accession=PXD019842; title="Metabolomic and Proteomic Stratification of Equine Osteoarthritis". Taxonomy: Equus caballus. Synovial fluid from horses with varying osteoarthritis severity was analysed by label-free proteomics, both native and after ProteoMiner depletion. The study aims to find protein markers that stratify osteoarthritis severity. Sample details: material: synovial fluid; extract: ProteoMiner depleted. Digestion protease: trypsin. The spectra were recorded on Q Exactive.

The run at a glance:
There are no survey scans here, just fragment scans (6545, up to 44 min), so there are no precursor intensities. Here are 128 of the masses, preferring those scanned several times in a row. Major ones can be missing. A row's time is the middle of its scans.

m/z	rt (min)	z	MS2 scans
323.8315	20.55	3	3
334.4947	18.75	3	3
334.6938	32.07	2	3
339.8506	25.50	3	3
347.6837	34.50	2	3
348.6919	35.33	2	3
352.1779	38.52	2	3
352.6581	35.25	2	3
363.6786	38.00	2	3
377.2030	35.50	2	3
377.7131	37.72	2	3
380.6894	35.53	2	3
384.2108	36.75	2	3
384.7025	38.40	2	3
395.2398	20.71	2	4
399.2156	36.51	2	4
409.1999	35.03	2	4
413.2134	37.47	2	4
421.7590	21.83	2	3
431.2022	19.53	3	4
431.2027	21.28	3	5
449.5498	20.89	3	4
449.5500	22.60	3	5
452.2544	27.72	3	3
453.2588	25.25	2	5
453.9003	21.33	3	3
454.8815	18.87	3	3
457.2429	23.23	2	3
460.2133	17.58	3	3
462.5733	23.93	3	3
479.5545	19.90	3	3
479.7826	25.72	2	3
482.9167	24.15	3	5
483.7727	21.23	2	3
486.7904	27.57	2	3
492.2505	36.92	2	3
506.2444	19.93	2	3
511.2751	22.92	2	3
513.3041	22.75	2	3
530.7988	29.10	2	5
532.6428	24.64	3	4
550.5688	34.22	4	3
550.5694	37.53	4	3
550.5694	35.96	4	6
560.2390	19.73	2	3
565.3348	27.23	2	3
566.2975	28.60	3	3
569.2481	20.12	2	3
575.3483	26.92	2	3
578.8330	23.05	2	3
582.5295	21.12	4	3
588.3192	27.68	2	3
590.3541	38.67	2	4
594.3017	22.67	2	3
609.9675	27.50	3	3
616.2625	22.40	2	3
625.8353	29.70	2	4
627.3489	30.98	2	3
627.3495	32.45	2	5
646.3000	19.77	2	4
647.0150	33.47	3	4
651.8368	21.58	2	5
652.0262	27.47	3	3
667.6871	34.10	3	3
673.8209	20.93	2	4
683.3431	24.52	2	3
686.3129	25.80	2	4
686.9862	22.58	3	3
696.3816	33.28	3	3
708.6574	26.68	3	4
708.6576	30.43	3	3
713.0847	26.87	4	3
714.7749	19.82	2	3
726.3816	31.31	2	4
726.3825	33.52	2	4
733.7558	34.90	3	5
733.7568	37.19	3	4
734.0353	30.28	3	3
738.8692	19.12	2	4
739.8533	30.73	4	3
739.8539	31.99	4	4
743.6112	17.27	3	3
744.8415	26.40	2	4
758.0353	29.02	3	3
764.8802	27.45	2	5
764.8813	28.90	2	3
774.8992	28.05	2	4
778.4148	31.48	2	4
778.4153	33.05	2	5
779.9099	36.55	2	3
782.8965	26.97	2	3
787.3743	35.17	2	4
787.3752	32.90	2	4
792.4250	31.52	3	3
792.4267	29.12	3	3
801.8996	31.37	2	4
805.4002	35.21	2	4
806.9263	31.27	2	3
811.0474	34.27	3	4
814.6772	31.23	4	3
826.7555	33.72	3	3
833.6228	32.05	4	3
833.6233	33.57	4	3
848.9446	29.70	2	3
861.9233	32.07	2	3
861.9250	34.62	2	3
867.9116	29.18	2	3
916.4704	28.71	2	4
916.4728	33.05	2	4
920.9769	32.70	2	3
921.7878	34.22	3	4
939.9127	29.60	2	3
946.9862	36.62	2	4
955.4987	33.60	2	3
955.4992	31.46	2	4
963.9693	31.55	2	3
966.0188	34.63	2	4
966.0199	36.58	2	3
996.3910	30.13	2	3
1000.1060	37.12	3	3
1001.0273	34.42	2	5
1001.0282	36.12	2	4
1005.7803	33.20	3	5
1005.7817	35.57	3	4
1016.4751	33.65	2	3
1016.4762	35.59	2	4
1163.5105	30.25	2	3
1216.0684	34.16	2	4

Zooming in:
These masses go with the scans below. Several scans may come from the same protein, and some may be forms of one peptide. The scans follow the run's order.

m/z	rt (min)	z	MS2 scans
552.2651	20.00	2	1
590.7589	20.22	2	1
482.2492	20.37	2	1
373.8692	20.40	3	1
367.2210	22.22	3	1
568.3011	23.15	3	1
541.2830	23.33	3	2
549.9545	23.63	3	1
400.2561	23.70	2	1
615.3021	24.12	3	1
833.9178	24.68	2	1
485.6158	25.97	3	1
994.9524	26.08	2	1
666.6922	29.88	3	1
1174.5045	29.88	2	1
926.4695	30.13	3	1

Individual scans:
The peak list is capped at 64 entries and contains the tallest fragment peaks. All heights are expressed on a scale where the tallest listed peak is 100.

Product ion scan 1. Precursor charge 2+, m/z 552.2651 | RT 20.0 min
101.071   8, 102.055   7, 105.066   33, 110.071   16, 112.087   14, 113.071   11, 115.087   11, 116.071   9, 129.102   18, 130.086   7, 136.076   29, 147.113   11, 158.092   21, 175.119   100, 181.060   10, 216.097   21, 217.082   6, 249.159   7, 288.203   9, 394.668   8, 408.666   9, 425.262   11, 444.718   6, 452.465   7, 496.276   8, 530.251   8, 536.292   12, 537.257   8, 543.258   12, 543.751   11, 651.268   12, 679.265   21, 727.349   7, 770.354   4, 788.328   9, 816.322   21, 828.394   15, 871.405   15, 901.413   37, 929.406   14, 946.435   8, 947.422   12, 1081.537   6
Match: none found

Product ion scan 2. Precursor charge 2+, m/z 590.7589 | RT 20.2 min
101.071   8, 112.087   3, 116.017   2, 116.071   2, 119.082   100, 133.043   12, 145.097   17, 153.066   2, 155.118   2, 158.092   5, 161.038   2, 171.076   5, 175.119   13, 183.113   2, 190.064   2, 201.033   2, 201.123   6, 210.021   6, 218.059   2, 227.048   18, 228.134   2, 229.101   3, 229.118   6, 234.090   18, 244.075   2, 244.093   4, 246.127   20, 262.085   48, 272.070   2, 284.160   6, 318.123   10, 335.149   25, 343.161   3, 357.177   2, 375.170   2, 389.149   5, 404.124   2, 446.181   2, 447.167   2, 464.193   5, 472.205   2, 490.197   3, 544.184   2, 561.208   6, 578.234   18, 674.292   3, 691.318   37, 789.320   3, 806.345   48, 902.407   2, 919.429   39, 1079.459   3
Match: TC(+57.02)IDINEC(+57.02)R (99%)
From: Fibulin-1 (FBLN1, A0A3Q2GXX5)
Fragment assignments: [(112.087, "Imm-R-NH3"), (133.043, "Imm-C(cam)"), (158.092, "y1-NH3"), (175.119, "y1"), (201.123, "int(ID-CO)"), (228.134, "int(IN)"), (229.118, "int(ID)"), (234.090, "a2"), (244.075, "b2-H2O"), (244.093, "int(NE)"), (262.085, "b2"), (318.123, "y2-NH3"), (335.149, "y2"), (343.161, "int(DIN)"), (357.177, "int(INE)"), (375.170, "b3"), (389.149, "int(C(+57.02)ID)"), (404.124, "int(NEC(+57.02))"), (446.181, "y3-H2O"), (447.167, "y3-NH3"), (464.193, "y3"), (472.205, "int(DINE)"), (490.197, "b4"), (561.208, "y4-NH3"), (578.234, "y4"), (674.292, "y5-NH3"), (691.318, "y5"), (789.320, "y6-NH3"), (806.345, "y6"), (902.407, "y7-NH3"), (919.429, "y7"), (1079.459, "y8")]

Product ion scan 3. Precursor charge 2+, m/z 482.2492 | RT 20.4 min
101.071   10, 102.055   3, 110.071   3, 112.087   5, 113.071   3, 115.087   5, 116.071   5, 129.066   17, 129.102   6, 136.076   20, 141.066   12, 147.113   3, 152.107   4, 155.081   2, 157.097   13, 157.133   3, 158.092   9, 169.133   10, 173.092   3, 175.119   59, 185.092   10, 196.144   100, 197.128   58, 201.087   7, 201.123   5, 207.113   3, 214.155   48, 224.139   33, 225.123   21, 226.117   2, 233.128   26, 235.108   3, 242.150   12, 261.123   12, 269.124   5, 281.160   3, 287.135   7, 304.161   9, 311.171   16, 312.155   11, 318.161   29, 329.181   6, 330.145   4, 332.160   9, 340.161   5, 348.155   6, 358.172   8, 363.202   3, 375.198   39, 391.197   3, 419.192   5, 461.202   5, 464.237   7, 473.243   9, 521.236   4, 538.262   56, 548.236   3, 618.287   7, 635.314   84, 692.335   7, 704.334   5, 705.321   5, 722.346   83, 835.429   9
Match: QLSPYAER (99%)
From: Apolipoprotein A-IV (APOA4, A0A5F5PEE6)
Fragment assignments: [(101.071, "a1"), (102.055, "Imm-E"), (112.087, "Imm-R-NH3"), (136.076, "Imm-Y"), (157.097, "int(SP-CO)"), (158.092, "y1-NH3"), (173.092, "int(AE-CO)"), (175.119, "y1"), (185.092, "int(SP)"), (201.087, "int(AE)"), (201.123, "int(LS)"), (207.113, "int(YA-CO)"), (214.155, "a2"), (224.139, "b2-H2O"), (225.123, "b2-NH3"), (235.108, "int(YA)"), (242.150, "b2"), (261.123, "y4-NH3^2"), (287.135, "y2-NH3"), (304.161, "y2"), (311.171, "b3-H2O"), (312.155, "b3-NH3"), (318.161, "y5^2"), (329.181, "b3"), (330.145, "int(SPY-H2O)"), (332.160, "int(PYA)"), (348.155, "int(SPY)"), (358.172, "y3-NH3"), (375.198, "y3"), (419.192, "int(SPYA)"), (461.202, "int(PYAE)"), (473.243, "prec-H2O^2"), (521.236, "y4-NH3"), (538.262, "y4"), (618.287, "y5-NH3"), (635.314, "y5"), (704.334, "y6-H2O"), (705.321, "y6-NH3"), (722.346, "y6"), (835.429, "y7")]

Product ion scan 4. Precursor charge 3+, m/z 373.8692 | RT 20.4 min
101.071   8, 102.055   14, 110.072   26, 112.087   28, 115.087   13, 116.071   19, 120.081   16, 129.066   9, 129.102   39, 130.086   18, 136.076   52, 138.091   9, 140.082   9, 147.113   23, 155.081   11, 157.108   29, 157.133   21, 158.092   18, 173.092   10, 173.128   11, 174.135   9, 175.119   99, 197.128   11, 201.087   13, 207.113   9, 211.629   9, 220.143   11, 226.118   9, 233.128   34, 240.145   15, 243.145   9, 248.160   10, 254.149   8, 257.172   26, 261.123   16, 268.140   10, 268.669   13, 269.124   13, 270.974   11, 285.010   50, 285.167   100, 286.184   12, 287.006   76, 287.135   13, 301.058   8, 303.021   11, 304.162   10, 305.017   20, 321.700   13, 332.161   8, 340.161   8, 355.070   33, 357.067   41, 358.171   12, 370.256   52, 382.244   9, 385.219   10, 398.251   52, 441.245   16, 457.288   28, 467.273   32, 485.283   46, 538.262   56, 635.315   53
Against scan 3, this peptide measures about 156.10 Da heavier. Shared peaks include that scan's y1, y2, y4 and y5. Moved by the same mass: that scan's b2 to 398.251 (b3 here), b3 to 485.283 (b4 here).
Match: RQLSPYAER (99%)
From: Apolipoprotein A-IV (APOA4, A0A5F5PEE6)
Fragment assignments: [(101.071, "Imm-Q"), (102.055, "Imm-E"), (112.087, "Imm-R-NH3"), (136.076, "Imm-Y"), (157.108, "y1-H2O"), (158.092, "y1-NH3"), (173.092, "int(AE-CO)"), (175.119, "y1"), (201.087, "int(AE)"), (243.145, "b4^2"), (257.172, "a2"), (261.123, "y4-NH3^2"), (268.140, "b2-NH3"), (285.167, "b2"), (287.135, "y2-NH3"), (304.162, "y2"), (332.161, "int(PYA)"), (358.171, "y3-NH3"), (370.256, "a3"), (398.251, "b3"), (457.288, "a4"), (467.273, "b4-H2O"), (485.283, "b4"), (538.262, "y4"), (635.315, "y5")]

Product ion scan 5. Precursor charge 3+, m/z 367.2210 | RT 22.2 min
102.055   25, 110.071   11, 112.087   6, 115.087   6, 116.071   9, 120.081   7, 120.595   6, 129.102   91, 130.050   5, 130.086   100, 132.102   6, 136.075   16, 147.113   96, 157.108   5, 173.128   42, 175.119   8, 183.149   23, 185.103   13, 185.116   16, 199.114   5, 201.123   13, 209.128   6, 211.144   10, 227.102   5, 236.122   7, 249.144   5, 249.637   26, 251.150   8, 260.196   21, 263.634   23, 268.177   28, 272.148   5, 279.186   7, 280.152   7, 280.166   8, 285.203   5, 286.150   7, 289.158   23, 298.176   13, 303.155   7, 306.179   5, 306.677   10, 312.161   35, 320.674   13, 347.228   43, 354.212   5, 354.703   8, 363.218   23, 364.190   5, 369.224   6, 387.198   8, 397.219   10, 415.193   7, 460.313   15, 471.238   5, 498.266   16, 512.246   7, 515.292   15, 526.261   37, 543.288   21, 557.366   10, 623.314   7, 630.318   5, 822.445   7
Match: KREEPLSLK (90%)
Fragment assignments: [(102.055, "Imm-E"), (112.087, "Imm-R-NH3"), (129.102, "y1-H2O"), (130.086, "y1-NH3"), (147.113, "y1"), (173.128, "int(LS-CO)"), (183.149, "int(PL-CO)"), (199.114, "b3-NH3^2"), (201.123, "int(LS)"), (211.144, "int(PL)"), (227.102, "int(EP)"), (260.196, "y2"), (263.634, "b4-NH3^2"), (268.177, "b2-NH3"), (272.148, "b4^2"), (279.186, "y5^2"), (280.166, "int(PLS-H2O)"), (285.203, "b2"), (286.150, "int(RE)"), (298.176, "int(PLS)"), (312.161, "b5-NH3^2"), (320.674, "b5^2"), (347.228, "y3"), (397.219, "b3-NH3"), (415.193, "int(REE)"), (460.313, "y4"), (512.246, "int(REEP)"), (515.292, "a4"), (526.261, "b4-NH3"), (543.288, "b4"), (557.366, "y5"), (623.314, "b5-NH3"), (822.445, "b7-H2O")]

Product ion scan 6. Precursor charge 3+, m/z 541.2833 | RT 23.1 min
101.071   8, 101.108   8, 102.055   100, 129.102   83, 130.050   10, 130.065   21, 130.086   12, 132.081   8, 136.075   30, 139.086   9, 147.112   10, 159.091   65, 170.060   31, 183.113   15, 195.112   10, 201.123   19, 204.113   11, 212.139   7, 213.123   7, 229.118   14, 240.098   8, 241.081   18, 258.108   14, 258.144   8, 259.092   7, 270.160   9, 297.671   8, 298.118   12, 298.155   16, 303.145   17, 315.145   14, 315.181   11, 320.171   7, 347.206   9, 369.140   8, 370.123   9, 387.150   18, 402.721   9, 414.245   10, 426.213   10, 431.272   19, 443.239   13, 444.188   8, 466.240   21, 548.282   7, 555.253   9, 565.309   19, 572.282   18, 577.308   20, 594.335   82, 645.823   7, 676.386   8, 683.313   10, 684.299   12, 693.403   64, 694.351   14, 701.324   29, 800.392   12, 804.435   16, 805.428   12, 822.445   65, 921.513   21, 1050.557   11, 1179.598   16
Match: KWQEEVEVYRQK (99%)
From: Apolipoprotein A-I (APOA1, A0A9L0RR06)
Fragment assignments: [(101.071, "Imm-Q"), (101.108, "a1"), (102.055, "Imm-E"), (129.102, "y1-H2O"), (130.086, "y1-NH3"), (136.075, "Imm-Y"), (147.112, "y1"), (159.091, "Imm-W"), (201.123, "int(EV-CO)"), (229.118, "int(EV)"), (240.098, "int(QE-H2O)"), (241.081, "int(EE-H2O)"), (258.108, "int(QE)"), (258.144, "y2-NH3"), (259.092, "int(EE)"), (297.671, "y4^2"), (298.155, "b2-NH3"), (315.145, "int(WQ)"), (315.181, "b2"), (320.171, "int(YR)"), (347.206, "y5^2"), (369.140, "int(QEE-H2O)"), (387.150, "int(QEE)"), (402.721, "y6-H2O^2"), (414.245, "y3-NH3"), (426.213, "b3-NH3"), (431.272, "y3"), (443.239, "b3"), (444.188, "int(WQE)"), (548.282, "int(EVYR)"), (555.253, "b4-NH3"), (572.282, "b4"), (577.308, "y4-NH3"), (594.335, "y4"), (645.823, "y10-NH3^2"), (683.313, "b5-H2O"), (684.299, "b5-NH3"), (693.403, "y5"), (701.324, "b5"), (800.392, "b6"), (804.435, "y6-H2O"), (822.445, "y6"), (921.513, "y7"), (1050.557, "y8"), (1179.598, "y9")]

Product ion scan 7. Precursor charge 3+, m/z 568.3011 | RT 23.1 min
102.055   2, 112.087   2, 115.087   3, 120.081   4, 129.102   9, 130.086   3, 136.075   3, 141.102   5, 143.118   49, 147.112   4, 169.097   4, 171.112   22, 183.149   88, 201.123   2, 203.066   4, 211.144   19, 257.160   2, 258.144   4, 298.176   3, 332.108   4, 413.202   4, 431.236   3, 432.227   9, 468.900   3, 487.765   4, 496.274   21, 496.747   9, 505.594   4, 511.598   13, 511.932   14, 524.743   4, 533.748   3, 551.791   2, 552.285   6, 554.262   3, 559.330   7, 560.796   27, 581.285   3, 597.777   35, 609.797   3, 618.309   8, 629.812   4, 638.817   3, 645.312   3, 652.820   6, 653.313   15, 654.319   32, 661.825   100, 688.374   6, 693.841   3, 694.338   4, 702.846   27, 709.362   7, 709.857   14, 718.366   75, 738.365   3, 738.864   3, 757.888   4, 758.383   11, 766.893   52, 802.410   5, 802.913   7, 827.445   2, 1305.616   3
Match: VAPLSDEFREGARQK (99%)
From: Apolipoprotein A-I (APOA1, A0A3Q2KK07)
Fragment assignments: [(102.055, "Imm-E"), (112.087, "Imm-R-NH3"), (120.081, "Imm-F"), (129.102, "y1-H2O"), (130.086, "y1-NH3"), (141.102, "int(AP-CO)"), (143.118, "a2"), (147.112, "y1"), (169.097, "int(AP)"), (171.112, "b2"), (183.149, "int(PL-CO)"), (201.123, "int(LS)"), (203.066, "int(SD)"), (211.144, "int(PL)"), (257.160, "y2-H2O"), (258.144, "y2-NH3"), (298.176, "int(PLS)"), (332.108, "int(SDE)"), (413.202, "int(PLSD)"), (487.765, "y8-NH3^2"), (496.274, "y8^2"), (511.598, "y13^3"), (511.932, "y13^3 iso1"), (551.791, "y9-H2O^2"), (552.285, "y9-NH3^2"), (559.330, "y5"), (560.796, "y9^2"), (609.797, "y10-NH3^2"), (618.309, "y10^2"), (652.820, "y11-H2O^2"), (653.313, "y11-NH3^2"), (661.825, "y11^2"), (688.374, "y6"), (694.338, "b7-H2O"), (709.362, "y12-H2O^2"), (709.857, "y12-NH3^2"), (718.366, "y12^2"), (757.888, "y13-H2O^2"), (758.383, "y13-NH3^2"), (766.893, "y13^2"), (802.410, "y14^2"), (802.913, "y14^2 iso1"), (827.445, "y7-NH3"), (1305.616, "y11-NH3")]

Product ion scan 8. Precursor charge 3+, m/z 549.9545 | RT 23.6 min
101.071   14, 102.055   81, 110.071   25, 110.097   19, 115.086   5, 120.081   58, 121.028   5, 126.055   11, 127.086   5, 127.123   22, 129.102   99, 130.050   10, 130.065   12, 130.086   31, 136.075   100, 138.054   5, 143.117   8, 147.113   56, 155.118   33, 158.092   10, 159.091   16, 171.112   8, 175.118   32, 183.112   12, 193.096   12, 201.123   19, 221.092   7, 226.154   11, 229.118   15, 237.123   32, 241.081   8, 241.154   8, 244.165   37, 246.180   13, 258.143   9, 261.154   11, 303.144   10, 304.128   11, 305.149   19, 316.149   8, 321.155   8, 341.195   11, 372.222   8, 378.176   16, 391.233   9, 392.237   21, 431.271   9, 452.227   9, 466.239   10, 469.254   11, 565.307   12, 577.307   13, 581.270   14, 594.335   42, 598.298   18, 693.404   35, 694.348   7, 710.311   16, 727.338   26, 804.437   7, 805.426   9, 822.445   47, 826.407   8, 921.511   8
Against scan 6, the neutral mass is about 26.01 Da heavier. Recurring here: scan 6's y1, y3, y4, y5, y6 and y7. Moved by the same mass: that scan's b2 to 341.195, b3 to 469.254, b4 to 598.298, b5 to 727.338, b6 to 826.407.
Match: (+26.02)-KWQEEVEVYRQK (90%)
From: Apolipoprotein A-I (APOA1, A0A9L0RR06)
Fragment assignments: [(101.071, "Imm-Q"), (102.055, "Imm-E"), (127.123, "a1"), (129.102, "y1-H2O"), (130.086, "y1-NH3"), (136.075, "Imm-Y"), (147.113, "y1"), (155.118, "b1"), (159.091, "Imm-W"), (201.123, "int(EV-CO)"), (229.118, "int(EV)"), (258.143, "y2-NH3"), (341.195, "b2"), (431.271, "y3"), (452.227, "b3-NH3"), (469.254, "b3"), (577.307, "y4-NH3"), (581.270, "b4-NH3"), (594.335, "y4"), (598.298, "b4"), (693.404, "y5"), (710.311, "b5-NH3"), (727.338, "b5"), (804.437, "y6-H2O"), (805.426, "y6-NH3"), (822.445, "y6"), (826.407, "b6"), (921.511, "y7")]

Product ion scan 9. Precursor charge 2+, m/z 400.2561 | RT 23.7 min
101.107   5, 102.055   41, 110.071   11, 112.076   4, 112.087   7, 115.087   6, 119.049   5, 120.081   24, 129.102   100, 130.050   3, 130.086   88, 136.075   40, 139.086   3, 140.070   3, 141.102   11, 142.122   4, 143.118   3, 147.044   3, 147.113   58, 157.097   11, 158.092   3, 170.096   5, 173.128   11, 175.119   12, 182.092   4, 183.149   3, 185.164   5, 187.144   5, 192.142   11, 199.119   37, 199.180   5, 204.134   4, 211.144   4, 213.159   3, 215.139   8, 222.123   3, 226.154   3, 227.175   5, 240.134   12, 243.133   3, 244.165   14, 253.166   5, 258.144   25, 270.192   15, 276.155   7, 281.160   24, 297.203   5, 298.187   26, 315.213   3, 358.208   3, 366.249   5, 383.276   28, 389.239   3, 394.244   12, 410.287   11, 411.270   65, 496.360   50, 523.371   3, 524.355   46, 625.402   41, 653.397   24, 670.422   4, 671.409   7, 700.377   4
Match: KKGPLEK (80%)
From: Uncharacterized protein (C25H9orf43, A0A3Q2HEJ4), if the peptide is right
Fragment assignments: [(101.107, "a1"), (102.055, "Imm-E"), (129.102, "y1-H2O"), (130.086, "y1-NH3"), (147.113, "y1"), (258.144, "y2-H2O"), (276.155, "y2"), (383.276, "a4"), (389.239, "y3"), (394.244, "b4-NH3"), (411.270, "b4"), (496.360, "a5"), (524.355, "b5"), (625.402, "a6"), (653.397, "b6"), (671.409, "y6")]

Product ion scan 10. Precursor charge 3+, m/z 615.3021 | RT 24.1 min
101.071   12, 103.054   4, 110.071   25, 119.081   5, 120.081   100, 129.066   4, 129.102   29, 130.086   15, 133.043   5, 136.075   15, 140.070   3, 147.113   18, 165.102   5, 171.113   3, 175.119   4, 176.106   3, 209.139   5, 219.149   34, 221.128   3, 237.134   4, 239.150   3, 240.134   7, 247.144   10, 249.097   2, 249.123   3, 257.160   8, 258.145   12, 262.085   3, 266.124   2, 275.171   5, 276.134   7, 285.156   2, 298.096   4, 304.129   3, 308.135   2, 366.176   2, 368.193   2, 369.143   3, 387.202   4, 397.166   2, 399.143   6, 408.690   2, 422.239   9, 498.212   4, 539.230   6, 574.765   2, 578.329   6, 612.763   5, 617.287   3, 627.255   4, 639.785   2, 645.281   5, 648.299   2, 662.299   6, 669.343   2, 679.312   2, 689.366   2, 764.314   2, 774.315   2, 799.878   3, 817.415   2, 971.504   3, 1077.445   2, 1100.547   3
Match: VFTC(+57.02)HVEHQQGVFQK (99%)
From: Ig mu chain C region (IGHM, A0A9L0S925)
Fragment assignments: [(101.071, "Imm-Q"), (110.071, "Imm-H"), (120.081, "Imm-F"), (129.102, "y1-H2O"), (130.086, "y1-NH3"), (133.043, "Imm-C(cam)"), (147.113, "y1"), (209.139, "int(HV-CO)"), (219.149, "a2"), (221.128, "int(FT-CO)"), (237.134, "int(HV)"), (247.144, "b2"), (249.123, "int(FT)"), (257.160, "y2-H2O"), (258.145, "y2-NH3"), (262.085, "int(TC(+57.02))"), (266.124, "int(HQ)"), (275.171, "y2"), (276.134, "int(FQ)"), (285.156, "int(QGV)"), (298.096, "int(C(+57.02)H)"), (366.176, "int(HVE)"), (397.166, "int(C(+57.02)HV)"), (399.143, "int(TC(+57.02)H)"), (422.239, "y3"), (498.212, "int(TC(+57.02)HV)"), (578.329, "y5"), (617.287, "a5"), (645.281, "b5"), (662.299, "b11^2"), (689.366, "y6-NH3"), (817.415, "y7-NH3"), (971.504, "y8"), (1100.547, "y9")]

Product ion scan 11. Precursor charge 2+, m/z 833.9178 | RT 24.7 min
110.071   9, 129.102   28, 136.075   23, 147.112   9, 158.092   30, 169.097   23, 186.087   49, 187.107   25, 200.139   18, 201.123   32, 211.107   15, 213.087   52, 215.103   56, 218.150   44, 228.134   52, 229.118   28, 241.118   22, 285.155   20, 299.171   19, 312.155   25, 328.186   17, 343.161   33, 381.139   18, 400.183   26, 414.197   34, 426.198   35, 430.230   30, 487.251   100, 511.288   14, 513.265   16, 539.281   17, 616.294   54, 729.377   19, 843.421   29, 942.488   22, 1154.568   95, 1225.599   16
Match: VDINAPDVNIEGPDAK (99%)
From: AHNAK nucleoprotein (AHNAK, A0A3Q2HJF2)
Fragment assignments: [(129.102, "y1-H2O"), (147.112, "y1"), (158.092, "int(NA-CO)"), (169.097, "int(AP)"), (186.087, "int(NA)"), (187.107, "a2"), (200.139, "y2-H2O"), (201.123, "y2-NH3"), (213.087, "int(PD)"), (215.103, "b2"), (218.150, "y2"), (228.134, "int(IN)"), (229.118, "int(DI)"), (299.171, "int(INA)"), (312.155, "int(PDV)"), (328.186, "b3"), (343.161, "int(DIN)"), (414.197, "int(DINA)"), (426.198, "int(PDVN)"), (430.230, "y4"), (487.251, "y5"), (513.265, "b5"), (539.281, "int(PDVNI)"), (616.294, "y6"), (729.377, "y7"), (843.421, "y8"), (942.488, "y9"), (1154.568, "y11"), (1225.599, "y12")]

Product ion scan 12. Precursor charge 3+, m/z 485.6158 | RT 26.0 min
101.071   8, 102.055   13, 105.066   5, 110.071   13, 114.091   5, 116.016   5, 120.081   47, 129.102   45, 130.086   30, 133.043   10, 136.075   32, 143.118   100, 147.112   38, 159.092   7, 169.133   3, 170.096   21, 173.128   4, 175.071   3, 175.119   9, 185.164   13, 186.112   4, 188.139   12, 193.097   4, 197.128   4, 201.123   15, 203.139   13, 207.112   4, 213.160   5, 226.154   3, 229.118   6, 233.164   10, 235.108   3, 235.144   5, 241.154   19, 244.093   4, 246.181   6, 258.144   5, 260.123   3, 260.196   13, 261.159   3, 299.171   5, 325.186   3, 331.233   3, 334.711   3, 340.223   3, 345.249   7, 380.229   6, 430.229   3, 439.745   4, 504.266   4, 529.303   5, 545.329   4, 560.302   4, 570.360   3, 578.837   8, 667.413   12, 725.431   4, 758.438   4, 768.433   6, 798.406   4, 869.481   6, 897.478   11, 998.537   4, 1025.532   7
Match: (+57.02)-LQVLRLDGNEIK (75%)
From: Fibromodulin (FMOD, A2Q126), if the peptide is right
Fragment assignments: [(101.071, "Imm-Q"), (102.055, "Imm-E"), (129.102, "y1-H2O"), (130.086, "y1-NH3"), (143.118, "a1"), (147.112, "y1"), (260.196, "y2"), (299.171, "b2"), (380.229, "b3-H2O"), (529.303, "y9^2"), (560.302, "y5"), (578.837, "y10^2")]

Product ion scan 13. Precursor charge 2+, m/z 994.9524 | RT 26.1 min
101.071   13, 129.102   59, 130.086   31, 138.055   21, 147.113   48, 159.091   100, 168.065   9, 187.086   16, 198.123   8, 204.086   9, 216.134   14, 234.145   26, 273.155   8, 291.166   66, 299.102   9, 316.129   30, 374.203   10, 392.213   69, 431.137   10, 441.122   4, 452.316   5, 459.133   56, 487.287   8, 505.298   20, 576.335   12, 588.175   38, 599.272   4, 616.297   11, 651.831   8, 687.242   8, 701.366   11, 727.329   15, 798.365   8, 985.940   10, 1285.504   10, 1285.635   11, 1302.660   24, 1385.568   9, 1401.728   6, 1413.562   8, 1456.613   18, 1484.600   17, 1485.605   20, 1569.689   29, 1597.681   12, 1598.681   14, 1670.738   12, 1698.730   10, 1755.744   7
Match: C(+39.99)EWEVPRGC(+57.02)QQALTGSK (70%)
From: Sushi domain-containing protein (LOC106783161, F6YWC0), if the peptide is right
Fragment assignments: [(101.071, "Imm-Q"), (129.102, "y1-H2O"), (130.086, "y1-NH3"), (147.113, "y1"), (159.091, "Imm-W"), (216.134, "y2-H2O"), (234.145, "y2"), (273.155, "y3-H2O"), (291.166, "y3"), (316.129, "int(EW)"), (374.203, "y4-H2O"), (392.213, "y4"), (431.137, "a3"), (441.122, "b3-H2O"), (459.133, "b3"), (487.287, "y5-H2O"), (505.298, "y5"), (576.335, "y6"), (588.175, "b4"), (599.272, "int(PRGC(+57.02)Q)"), (651.831, "y12^2"), (687.242, "b5"), (701.366, "y13^2"), (727.329, "int(PRGC(+57.02)QQ)"), (985.940, "prec-H2O^2"), (1285.504, "b10"), (1285.635, "y12-NH3"), (1302.660, "y12"), (1385.568, "a11"), (1401.728, "y13"), (1413.562, "b11"), (1456.613, "a12"), (1484.600, "b12"), (1485.605, "b12 iso1"), (1569.689, "a13"), (1597.681, "b13"), (1598.681, "b13 iso1"), (1670.738, "a14"), (1698.730, "b14"), (1755.744, "b15")]

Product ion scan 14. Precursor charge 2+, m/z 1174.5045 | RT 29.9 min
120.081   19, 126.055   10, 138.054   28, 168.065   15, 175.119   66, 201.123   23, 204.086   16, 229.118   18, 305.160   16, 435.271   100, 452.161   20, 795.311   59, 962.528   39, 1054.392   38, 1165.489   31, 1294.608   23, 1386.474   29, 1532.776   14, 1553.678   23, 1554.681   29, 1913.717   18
Match: EVVNSEDGSDC(+57.02)GDAVELDLFR plus a sodium ion in place of a proton (+21.982 Da), site not determined (40%)
From: Fibrinogen alpha chain (FGA, A0A3Q2HTG2), if the peptide is right
Fragment assignments: [(120.081, "Imm-F"), (175.119, "y1"), (201.123, "a2"), (229.118, "b2"), (305.160, "y2-NH3"), (435.271, "y3"), (795.311, "b7"), (962.528, "y8"), (1054.392, "b10"), (1165.489, "prec-H2O^2"), (1294.608, "y11"), (1386.474, "b13"), (1553.678, "y14"), (1554.681, "y14 iso1"), (1913.717, "b18")]

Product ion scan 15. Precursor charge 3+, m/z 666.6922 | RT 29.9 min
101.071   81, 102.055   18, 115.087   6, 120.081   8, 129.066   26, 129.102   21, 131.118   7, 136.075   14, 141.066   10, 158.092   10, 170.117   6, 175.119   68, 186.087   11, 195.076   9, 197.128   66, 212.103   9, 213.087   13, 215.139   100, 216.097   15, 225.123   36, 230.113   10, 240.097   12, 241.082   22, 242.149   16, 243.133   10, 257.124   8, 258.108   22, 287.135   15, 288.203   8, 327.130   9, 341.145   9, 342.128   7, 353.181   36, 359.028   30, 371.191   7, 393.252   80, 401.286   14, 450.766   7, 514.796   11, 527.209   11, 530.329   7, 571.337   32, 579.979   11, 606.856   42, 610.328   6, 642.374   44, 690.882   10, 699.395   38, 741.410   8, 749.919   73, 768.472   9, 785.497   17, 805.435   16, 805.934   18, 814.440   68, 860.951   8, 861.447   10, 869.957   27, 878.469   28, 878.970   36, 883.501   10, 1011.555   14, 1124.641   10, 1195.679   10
Match: ELQETNAALQDVRELLR (99%)
From: Cartilage oligomeric matrix protein (COMP, F6U3D3)
Fragment assignments: [(101.071, "Imm-Q"), (102.055, "a1"), (158.092, "y1-NH3"), (175.119, "y1"), (186.087, "int(NA)"), (215.139, "a2"), (216.097, "int(TN)"), (225.123, "b2-H2O"), (230.113, "int(QE-CO)"), (240.097, "int(QE-H2O)"), (242.149, "int(LQ)"), (243.133, "b2"), (257.124, "int(NAA)"), (258.108, "int(QE)"), (287.135, "int(TNA)"), (288.203, "y2"), (353.181, "b3-H2O"), (371.191, "b3"), (393.252, "y6^2"), (401.286, "y3"), (450.766, "y7^2"), (514.796, "y8^2"), (530.329, "y4"), (571.337, "y9^2"), (606.856, "y10^2"), (642.374, "y11^2"), (690.882, "y12-NH3^2"), (699.395, "y12^2"), (741.410, "y13-NH3^2"), (749.919, "y13^2"), (768.472, "y6-NH3"), (785.497, "y6"), (805.435, "y14-H2O^2"), (805.934, "y14-NH3^2"), (814.440, "y14^2"), (869.957, "y15-NH3^2"), (878.469, "y15^2"), (878.970, "y15^2 iso1"), (883.501, "y7-NH3"), (1011.555, "y8-NH3"), (1124.641, "y9-NH3"), (1195.679, "y10-NH3")]

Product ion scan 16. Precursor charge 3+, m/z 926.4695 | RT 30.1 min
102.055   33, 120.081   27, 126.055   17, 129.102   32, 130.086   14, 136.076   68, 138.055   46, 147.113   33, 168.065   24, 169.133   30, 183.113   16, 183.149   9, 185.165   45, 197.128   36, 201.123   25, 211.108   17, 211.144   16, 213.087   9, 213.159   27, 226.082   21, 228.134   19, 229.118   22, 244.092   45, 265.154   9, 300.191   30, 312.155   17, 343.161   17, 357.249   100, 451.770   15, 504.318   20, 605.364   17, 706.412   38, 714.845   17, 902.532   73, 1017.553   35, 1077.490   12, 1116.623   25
Match: IVYNNADGTEINEVEVDPVTTFPLK (90%)
From: Collagen alpha-1(XIV) chain (COL14A1, A0A9L0RD15)
Fragment assignments: [(102.055, "Imm-E"), (120.081, "Imm-F"), (129.102, "y1-H2O"), (130.086, "y1-NH3"), (136.076, "Imm-Y"), (147.113, "y1"), (169.133, "int(PV-CO)"), (183.113, "int(VT-H2O)"), (183.149, "int(PL-CO)"), (185.165, "a2"), (197.128, "int(PV)"), (201.123, "int(VT)"), (211.108, "int(EV-H2O)"), (211.144, "int(PL)"), (213.087, "int(DP)"), (213.159, "b2"), (226.082, "int(NE-H2O)"), (228.134, "int(IN)"), (229.118, "int(EV)"), (244.092, "int(NE)"), (312.155, "int(VDP)"), (343.161, "int(NEV)"), (357.249, "y3"), (451.770, "y8^2"), (504.318, "y4"), (605.364, "y5"), (706.412, "y6"), (902.532, "y8"), (1017.553, "y9"), (1077.490, "b10"), (1116.623, "y10")]

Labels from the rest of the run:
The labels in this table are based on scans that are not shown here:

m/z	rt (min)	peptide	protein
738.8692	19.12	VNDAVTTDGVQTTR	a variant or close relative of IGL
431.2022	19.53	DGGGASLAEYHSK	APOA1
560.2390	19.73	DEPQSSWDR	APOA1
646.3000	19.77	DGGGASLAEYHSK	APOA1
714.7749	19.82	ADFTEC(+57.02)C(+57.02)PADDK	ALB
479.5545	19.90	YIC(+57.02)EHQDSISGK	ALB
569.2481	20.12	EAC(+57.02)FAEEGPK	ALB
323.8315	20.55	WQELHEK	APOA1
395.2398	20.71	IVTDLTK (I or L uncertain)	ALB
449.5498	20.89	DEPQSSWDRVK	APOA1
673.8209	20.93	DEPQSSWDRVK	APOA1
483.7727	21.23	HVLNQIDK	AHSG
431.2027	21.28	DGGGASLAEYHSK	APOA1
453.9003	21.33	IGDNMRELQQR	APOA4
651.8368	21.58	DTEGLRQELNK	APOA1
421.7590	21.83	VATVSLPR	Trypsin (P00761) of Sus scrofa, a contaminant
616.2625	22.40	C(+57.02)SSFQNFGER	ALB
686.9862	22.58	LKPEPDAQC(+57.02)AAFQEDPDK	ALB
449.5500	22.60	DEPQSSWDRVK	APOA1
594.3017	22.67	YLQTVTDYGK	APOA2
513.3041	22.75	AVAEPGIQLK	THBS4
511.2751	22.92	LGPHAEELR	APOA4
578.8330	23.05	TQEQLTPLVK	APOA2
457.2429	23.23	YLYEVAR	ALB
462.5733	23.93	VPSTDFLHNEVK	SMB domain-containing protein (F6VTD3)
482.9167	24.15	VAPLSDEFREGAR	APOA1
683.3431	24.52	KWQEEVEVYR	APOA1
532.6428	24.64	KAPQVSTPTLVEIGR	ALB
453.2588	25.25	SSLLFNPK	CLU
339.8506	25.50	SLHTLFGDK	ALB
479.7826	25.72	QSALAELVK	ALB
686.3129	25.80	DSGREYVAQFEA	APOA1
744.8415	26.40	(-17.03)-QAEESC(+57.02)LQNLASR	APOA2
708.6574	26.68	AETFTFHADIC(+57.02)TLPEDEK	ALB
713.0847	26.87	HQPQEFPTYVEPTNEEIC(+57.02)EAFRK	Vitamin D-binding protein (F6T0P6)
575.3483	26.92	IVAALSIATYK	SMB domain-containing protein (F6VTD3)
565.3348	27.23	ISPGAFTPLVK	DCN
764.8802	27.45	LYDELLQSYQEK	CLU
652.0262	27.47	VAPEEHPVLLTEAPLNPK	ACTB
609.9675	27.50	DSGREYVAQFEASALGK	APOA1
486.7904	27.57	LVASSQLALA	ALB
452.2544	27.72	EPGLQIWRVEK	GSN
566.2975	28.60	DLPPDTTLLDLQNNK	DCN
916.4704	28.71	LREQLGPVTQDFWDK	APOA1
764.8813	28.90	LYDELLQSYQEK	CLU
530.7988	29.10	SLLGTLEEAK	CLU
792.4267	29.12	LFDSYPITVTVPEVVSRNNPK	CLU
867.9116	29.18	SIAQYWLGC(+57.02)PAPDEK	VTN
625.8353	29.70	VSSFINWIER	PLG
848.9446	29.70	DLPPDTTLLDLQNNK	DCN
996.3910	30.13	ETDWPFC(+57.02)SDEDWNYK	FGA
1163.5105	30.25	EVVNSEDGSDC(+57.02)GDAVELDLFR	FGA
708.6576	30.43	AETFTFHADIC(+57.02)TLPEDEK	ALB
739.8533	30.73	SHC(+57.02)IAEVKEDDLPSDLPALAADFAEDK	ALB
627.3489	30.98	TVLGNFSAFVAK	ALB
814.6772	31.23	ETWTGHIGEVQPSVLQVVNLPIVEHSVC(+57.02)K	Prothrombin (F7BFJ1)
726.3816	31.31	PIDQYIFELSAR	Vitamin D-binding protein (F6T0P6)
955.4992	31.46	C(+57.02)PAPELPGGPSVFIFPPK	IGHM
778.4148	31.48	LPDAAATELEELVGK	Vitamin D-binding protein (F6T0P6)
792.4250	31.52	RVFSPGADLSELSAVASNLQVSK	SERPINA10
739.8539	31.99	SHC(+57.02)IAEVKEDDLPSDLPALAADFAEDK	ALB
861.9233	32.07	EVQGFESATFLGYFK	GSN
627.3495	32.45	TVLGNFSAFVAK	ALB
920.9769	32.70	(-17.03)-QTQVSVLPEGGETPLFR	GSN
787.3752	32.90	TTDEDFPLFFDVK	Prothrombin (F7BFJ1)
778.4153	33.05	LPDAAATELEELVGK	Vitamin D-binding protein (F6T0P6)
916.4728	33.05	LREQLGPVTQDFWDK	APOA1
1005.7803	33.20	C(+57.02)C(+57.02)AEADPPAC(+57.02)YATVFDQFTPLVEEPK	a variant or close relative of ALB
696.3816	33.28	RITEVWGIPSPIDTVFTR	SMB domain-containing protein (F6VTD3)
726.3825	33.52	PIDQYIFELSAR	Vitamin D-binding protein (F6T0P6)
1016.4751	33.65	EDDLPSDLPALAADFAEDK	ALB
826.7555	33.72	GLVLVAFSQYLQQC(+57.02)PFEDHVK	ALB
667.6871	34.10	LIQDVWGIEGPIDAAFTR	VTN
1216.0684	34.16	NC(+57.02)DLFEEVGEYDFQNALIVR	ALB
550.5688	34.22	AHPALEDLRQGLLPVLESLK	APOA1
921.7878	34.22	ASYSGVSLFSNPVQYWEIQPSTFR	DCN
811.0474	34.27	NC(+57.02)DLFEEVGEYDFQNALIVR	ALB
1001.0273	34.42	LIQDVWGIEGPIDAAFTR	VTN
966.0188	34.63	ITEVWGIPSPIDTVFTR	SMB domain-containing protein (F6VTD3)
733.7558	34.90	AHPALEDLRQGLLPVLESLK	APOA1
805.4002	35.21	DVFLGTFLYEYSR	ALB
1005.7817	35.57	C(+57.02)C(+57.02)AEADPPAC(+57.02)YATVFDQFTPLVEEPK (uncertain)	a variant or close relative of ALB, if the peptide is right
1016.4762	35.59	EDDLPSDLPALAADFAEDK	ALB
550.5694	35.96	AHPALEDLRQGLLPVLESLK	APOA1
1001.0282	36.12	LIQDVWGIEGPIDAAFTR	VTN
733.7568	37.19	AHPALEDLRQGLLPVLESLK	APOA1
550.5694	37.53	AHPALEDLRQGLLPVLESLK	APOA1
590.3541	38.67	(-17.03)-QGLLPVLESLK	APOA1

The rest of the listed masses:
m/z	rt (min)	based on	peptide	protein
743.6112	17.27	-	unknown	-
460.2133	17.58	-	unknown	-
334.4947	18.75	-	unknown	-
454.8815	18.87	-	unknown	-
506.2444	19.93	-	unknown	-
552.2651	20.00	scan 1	unknown	-
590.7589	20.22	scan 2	TC(+57.02)IDINEC(+57.02)R	FBLN1
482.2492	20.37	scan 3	QLSPYAER	APOA4
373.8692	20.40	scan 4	RQLSPYAER	APOA4
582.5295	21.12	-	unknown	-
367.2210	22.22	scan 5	KREEPLSLK	-
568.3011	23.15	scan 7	VAPLSDEFREGARQK	APOA1
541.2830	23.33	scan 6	KWQEEVEVYRQK	APOA1
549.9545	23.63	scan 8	(+26.02)-KWQEEVEVYRQK	APOA1
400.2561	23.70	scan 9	KKGPLEK (uncertain)	C25H9orf43, if the peptide is right
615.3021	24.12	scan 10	VFTC(+57.02)HVEHQQGVFQK	IGHM
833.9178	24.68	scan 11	VDINAPDVNIEGPDAK	AHNAK
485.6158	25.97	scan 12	(+57.02)-LQVLRLDGNEIK (uncertain)	FMOD, if the peptide is right
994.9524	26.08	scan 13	C(+39.99)EWEVPRGC(+57.02)QQALTGSK (uncertain)	Sushi domain-containing protein (F6YWC0), if the peptide is right
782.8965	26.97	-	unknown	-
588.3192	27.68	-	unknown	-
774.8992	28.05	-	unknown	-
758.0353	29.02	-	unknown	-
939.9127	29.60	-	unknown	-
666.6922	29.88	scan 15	ELQETNAALQDVRELLR	COMP
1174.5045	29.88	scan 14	EVVNSEDGSDC(+57.02)GDAVELDLFR, carrying a sodium ion in place of a proton (+21.982 Da) at an undetermined site (only a guess)	FGA, if the peptide is right
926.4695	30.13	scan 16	IVYNNADGTEINEVEVDPVTTFPLK	COL14A1
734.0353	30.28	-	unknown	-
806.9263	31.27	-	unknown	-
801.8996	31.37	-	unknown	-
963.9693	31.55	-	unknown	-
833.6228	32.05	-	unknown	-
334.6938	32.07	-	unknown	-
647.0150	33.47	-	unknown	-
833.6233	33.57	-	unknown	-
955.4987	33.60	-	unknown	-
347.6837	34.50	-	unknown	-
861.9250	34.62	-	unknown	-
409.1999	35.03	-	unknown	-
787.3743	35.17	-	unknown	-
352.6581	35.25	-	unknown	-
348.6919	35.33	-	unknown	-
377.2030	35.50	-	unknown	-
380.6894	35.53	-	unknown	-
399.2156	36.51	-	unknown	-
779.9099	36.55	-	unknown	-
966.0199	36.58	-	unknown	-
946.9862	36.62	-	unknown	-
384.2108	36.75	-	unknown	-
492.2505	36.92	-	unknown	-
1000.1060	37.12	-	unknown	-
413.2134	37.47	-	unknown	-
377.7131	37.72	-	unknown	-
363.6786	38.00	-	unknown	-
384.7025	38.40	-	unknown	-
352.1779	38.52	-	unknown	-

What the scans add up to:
- Scans 3 and 4: 2 peptides of Apolipoprotein A-IV (APOA4, A0A5F5PEE6). These scans cover residues 155-163 of its 381 residues.